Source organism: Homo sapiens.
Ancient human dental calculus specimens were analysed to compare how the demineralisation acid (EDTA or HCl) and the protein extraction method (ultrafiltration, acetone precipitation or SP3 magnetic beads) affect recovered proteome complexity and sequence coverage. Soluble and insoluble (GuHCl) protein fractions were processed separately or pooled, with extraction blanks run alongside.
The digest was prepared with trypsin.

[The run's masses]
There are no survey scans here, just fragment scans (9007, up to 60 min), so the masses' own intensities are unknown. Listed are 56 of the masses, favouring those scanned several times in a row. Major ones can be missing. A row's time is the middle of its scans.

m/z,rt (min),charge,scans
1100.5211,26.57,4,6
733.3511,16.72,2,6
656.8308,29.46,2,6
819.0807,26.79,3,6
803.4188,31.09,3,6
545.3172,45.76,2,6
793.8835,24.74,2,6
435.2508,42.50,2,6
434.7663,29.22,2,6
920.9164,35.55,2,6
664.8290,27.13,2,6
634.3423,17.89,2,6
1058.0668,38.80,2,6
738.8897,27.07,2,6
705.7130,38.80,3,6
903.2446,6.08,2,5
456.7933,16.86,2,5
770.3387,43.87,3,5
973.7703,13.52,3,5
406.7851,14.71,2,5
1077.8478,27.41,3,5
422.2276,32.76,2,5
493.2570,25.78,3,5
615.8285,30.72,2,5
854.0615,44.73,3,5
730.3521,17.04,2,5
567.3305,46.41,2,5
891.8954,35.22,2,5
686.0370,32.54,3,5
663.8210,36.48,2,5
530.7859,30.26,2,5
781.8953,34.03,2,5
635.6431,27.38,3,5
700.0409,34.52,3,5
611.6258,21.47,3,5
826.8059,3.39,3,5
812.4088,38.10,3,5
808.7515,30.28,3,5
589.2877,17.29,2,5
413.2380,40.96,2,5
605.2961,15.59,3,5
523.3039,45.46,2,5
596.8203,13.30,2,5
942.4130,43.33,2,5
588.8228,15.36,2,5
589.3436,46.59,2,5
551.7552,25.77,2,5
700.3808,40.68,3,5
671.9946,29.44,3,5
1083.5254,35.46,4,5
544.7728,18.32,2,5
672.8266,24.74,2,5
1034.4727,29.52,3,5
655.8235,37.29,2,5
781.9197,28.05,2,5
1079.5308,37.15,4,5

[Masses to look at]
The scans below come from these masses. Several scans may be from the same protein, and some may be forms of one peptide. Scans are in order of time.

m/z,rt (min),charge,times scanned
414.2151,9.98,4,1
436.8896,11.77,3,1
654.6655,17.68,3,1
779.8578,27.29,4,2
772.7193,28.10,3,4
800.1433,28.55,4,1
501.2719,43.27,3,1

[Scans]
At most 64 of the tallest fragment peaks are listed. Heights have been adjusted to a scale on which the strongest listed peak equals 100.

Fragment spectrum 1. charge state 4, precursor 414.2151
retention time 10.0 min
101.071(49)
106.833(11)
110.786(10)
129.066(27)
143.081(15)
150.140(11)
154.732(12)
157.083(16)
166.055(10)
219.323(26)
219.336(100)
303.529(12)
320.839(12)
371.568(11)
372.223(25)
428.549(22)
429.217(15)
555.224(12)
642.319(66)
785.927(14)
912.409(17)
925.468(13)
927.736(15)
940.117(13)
Peptide candidates: no peptide assigned

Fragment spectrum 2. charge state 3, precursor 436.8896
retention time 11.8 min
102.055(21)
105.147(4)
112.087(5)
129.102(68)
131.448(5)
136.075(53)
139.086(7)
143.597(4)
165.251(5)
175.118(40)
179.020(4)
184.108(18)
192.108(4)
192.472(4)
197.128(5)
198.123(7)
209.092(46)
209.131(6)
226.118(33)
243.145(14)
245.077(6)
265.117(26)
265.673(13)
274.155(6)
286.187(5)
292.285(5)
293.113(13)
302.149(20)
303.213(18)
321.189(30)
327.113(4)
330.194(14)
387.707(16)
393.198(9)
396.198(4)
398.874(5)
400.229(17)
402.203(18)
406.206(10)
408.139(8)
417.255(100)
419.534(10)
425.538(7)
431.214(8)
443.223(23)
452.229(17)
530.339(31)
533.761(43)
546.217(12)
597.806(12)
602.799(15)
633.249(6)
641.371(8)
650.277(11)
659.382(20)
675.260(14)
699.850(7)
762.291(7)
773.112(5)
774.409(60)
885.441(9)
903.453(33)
Peptide candidates:
  NKYEDEINKR: confident, 99%
Fragment matches: 102.055: immonium E, 112.087: immonium R-NH3, 136.075: immonium Y, 143.597: y2-NH3²⁺, 175.118: y1, 209.131: y3²⁺, 226.118: b2-NH3, 243.145: b2, 245.077: internal ED, 265.117: internal YE-CO, 265.673: y4²⁺, 286.187: y2-NH3, 293.113: internal YE, 303.213: y2, 321.189: y5-H2O²⁺, 330.194: y5²⁺, 387.707: y6²⁺, 398.874: y9³⁺, 400.229: y3-NH3, 406.206: b3, 408.139: internal YED, 417.255: y3, 431.214: precursor-NH3³⁺, 443.223: y7-H2O²⁺, 452.229: y7²⁺, 530.339: y4, 533.761: y8²⁺, 597.806: y9²⁺, 633.249: b5-NH3, 641.371: y5-H2O, 650.277: b5, 659.382: y5, 762.291: b6-NH3, 774.409: y6, 885.441: y7-H2O, 903.453: y7

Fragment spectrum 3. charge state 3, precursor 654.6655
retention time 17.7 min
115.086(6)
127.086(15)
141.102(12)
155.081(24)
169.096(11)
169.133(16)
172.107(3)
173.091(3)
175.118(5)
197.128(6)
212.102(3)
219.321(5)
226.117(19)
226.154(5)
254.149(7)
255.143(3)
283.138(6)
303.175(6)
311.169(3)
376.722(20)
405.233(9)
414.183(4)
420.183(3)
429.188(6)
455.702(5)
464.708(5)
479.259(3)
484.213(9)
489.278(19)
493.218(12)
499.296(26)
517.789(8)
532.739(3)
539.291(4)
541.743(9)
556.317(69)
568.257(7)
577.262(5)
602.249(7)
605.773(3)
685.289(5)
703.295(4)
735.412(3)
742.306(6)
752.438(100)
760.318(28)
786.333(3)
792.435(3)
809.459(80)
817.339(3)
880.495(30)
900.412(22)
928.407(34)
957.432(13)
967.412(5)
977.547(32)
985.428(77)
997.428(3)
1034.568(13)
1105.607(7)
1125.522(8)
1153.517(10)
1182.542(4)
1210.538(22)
Peptide candidates:
  SGDRGETGPAGPAGPVGPVGAR: confident, 99%
Fragment matches: 127.086: internal GP-CO, 141.102: internal PA-CO, 155.081: internal GP, 169.096: internal PA, 169.133: internal PV-CO, 175.118: y1, 197.128: internal PV, 226.117: internal GPA, 254.149: internal GPV, 283.138: internal GPAG, 303.175: y3, 311.169: internal GPVG, 376.722: y8²⁺, 405.233: y9²⁺, 420.183: b9-H2O²⁺, 429.188: b9²⁺, 455.702: b10-H2O²⁺, 464.708: b10²⁺, 479.259: internal PAGPVG, 484.213: b11-H2O²⁺, 489.278: y11²⁺, 493.218: b11²⁺, 499.296: y5, 517.789: y12²⁺, 532.739: b12-H2O²⁺, 539.291: y6-NH3, 541.743: b12²⁺, 556.317: y6, 568.257: b13-H2O²⁺, 577.262: b13²⁺, 602.249: b6, 605.773: b14²⁺, 685.289: b7-H2O, 703.295: b7, 735.412: y8-NH3, 742.306: b8-H2O, 752.438: y8, 760.318: b8, 792.435: y9-NH3, 809.459: y9, 880.495: y10, 900.412: a10, 928.407: b10, 957.432: a11, 967.412: b11-H2O, 977.547: y11, 985.428: b11, 1034.568: y12, 1105.607: y13, 1125.522: a13, 1153.517: b13, 1182.542: a14, 1210.538: b14

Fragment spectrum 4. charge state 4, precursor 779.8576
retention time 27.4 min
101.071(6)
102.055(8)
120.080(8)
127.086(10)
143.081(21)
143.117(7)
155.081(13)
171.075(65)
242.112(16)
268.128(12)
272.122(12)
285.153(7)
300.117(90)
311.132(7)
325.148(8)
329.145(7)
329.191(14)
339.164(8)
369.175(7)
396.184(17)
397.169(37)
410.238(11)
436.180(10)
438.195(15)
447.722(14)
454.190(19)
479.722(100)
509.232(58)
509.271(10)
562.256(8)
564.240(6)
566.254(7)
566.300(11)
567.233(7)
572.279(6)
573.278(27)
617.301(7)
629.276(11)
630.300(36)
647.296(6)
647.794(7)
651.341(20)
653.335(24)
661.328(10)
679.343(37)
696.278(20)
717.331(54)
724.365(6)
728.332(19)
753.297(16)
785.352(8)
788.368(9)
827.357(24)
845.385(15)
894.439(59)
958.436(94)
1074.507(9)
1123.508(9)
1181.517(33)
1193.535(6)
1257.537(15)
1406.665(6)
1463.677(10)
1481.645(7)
Peptide candidates:
  GLP(+15.99)GPP(+15.99)GAP(+15.99)GPQGFQGP(+15.99)PGEP(+15.99)GEP(+15.99)GASGPM(+15.99)GPR: doubtful, 30%
Fragment matches: 101.071: immonium Q, 102.055: immonium E, 120.080: immonium F, 143.117: a2, 242.112: internal P(+15.99)GA, 268.128: internal P(+15.99)GP, 300.117: internal GEP(+15.99), 325.148: internal GPP(+15.99)G, 329.145: internal P(+15.99)GAS, 329.191: y3, 339.164: internal PP(+15.99)GA, 396.184: internal P(+15.99)GPQ, 397.169: internal P(+15.99)PGE, 438.195: internal P(+15.99)GPP(+15.99)G, 447.722: y10-CH4SO²⁺, 454.190: internal PGEP(+15.99)G, 479.722: y10²⁺, 509.232: internal P(+15.99)GPP(+15.99)GA, 564.240: y12-NH3²⁺, 566.300: y6-CH4SO, 573.278: y5, 629.276: y13²⁺, 630.300: y6, 651.341: a8, 653.335: y7-CH4SO, 661.328: b8-H2O, 679.343: b8, 717.331: y7, 724.365: y8-CH4SO, 788.368: y8, 827.357: y17²⁺, 845.385: y9, 894.439: y10-CH4SO, 958.436: y10, 1074.507: b12, 1257.537: y13, 1406.665: b15, 1463.677: b16

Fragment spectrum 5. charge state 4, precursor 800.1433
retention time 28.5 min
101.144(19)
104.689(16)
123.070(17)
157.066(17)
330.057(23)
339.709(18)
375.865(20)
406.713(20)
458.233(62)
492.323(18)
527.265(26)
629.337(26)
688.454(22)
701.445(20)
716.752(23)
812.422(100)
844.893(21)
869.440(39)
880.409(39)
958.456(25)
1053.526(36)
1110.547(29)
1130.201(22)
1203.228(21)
Peptide candidates:
  GPSGPP(+15.99)GPDGNKGEP(+15.99)GVVGAVGTAGPSGPSGLPGER: doubtful, 30%
Fragment matches: 406.713: y8²⁺, 458.233: y4, 527.265: y11²⁺, 812.422: y8, 844.893: b19²⁺, 869.440: y9, 880.409: b20²⁺, 958.456: b22²⁺, 1053.526: y11, 1110.547: y12

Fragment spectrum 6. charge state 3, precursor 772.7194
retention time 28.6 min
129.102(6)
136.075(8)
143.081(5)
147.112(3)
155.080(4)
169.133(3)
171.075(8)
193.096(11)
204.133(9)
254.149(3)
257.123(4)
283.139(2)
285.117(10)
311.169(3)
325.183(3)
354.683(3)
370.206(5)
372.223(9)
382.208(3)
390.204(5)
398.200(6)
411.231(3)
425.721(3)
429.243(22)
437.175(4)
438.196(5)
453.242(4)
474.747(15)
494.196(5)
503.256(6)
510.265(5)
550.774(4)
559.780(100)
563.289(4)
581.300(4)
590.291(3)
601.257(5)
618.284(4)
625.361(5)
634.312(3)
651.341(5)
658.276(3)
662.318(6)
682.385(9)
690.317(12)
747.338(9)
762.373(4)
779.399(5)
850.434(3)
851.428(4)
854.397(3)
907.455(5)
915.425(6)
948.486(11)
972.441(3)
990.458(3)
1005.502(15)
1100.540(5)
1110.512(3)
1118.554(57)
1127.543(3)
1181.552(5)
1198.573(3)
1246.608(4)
Peptide candidates: no peptide assigned

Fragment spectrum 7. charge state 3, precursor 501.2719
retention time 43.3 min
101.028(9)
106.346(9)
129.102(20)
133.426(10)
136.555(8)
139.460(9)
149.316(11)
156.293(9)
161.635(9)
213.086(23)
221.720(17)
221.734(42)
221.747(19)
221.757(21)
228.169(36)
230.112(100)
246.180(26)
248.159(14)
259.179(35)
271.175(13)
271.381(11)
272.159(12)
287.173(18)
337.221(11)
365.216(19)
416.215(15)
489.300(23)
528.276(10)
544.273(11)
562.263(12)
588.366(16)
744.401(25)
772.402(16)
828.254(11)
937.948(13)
Peptide candidates:
  (+26.02)-FLEQQNQVLQTK: fairly confident, 85%
Fragment matches: 129.102: y1-H2O, 248.159: y2, 259.179: a2, 287.173: b2, 416.215: b3, 489.300: y4, 544.273: b4, 588.366: y5

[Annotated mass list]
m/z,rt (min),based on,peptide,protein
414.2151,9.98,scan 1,not assigned,-
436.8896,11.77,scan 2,NKYEDEINKR,"KRT1 (or a close relative), a contaminant"
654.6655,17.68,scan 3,SGDRGETGPAGPAGPVGPVGAR,COL1A1
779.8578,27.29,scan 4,GLP(+15.99)GPP(+15.99)GAP(+15.99)GPQGFQGP(+15.99)PGEP(+15.99)GEP(+15.99)GASGPM(+15.99)GPR (only a guess),"COL1A1, if the peptide is right"
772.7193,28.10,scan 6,not assigned,-
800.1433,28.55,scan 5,GPSGPP(+15.99)GPDGNKGEP(+15.99)GVVGAVGTAGPSGPSGLPGER (only a guess),"COL1A2, if the peptide is right"
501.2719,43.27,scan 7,(+26.02)-FLEQQNQVLQTK,"KRT1 (or a close relative), a contaminant"

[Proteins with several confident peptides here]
- Scans 2 and 7: 2 peptides of Keratin, type II cytoskeletal 1 (KRT1, P04264), a common contaminant. These scans cover residues 200-211 and 268-277 of its 644 residues. Each could also come from a close relative.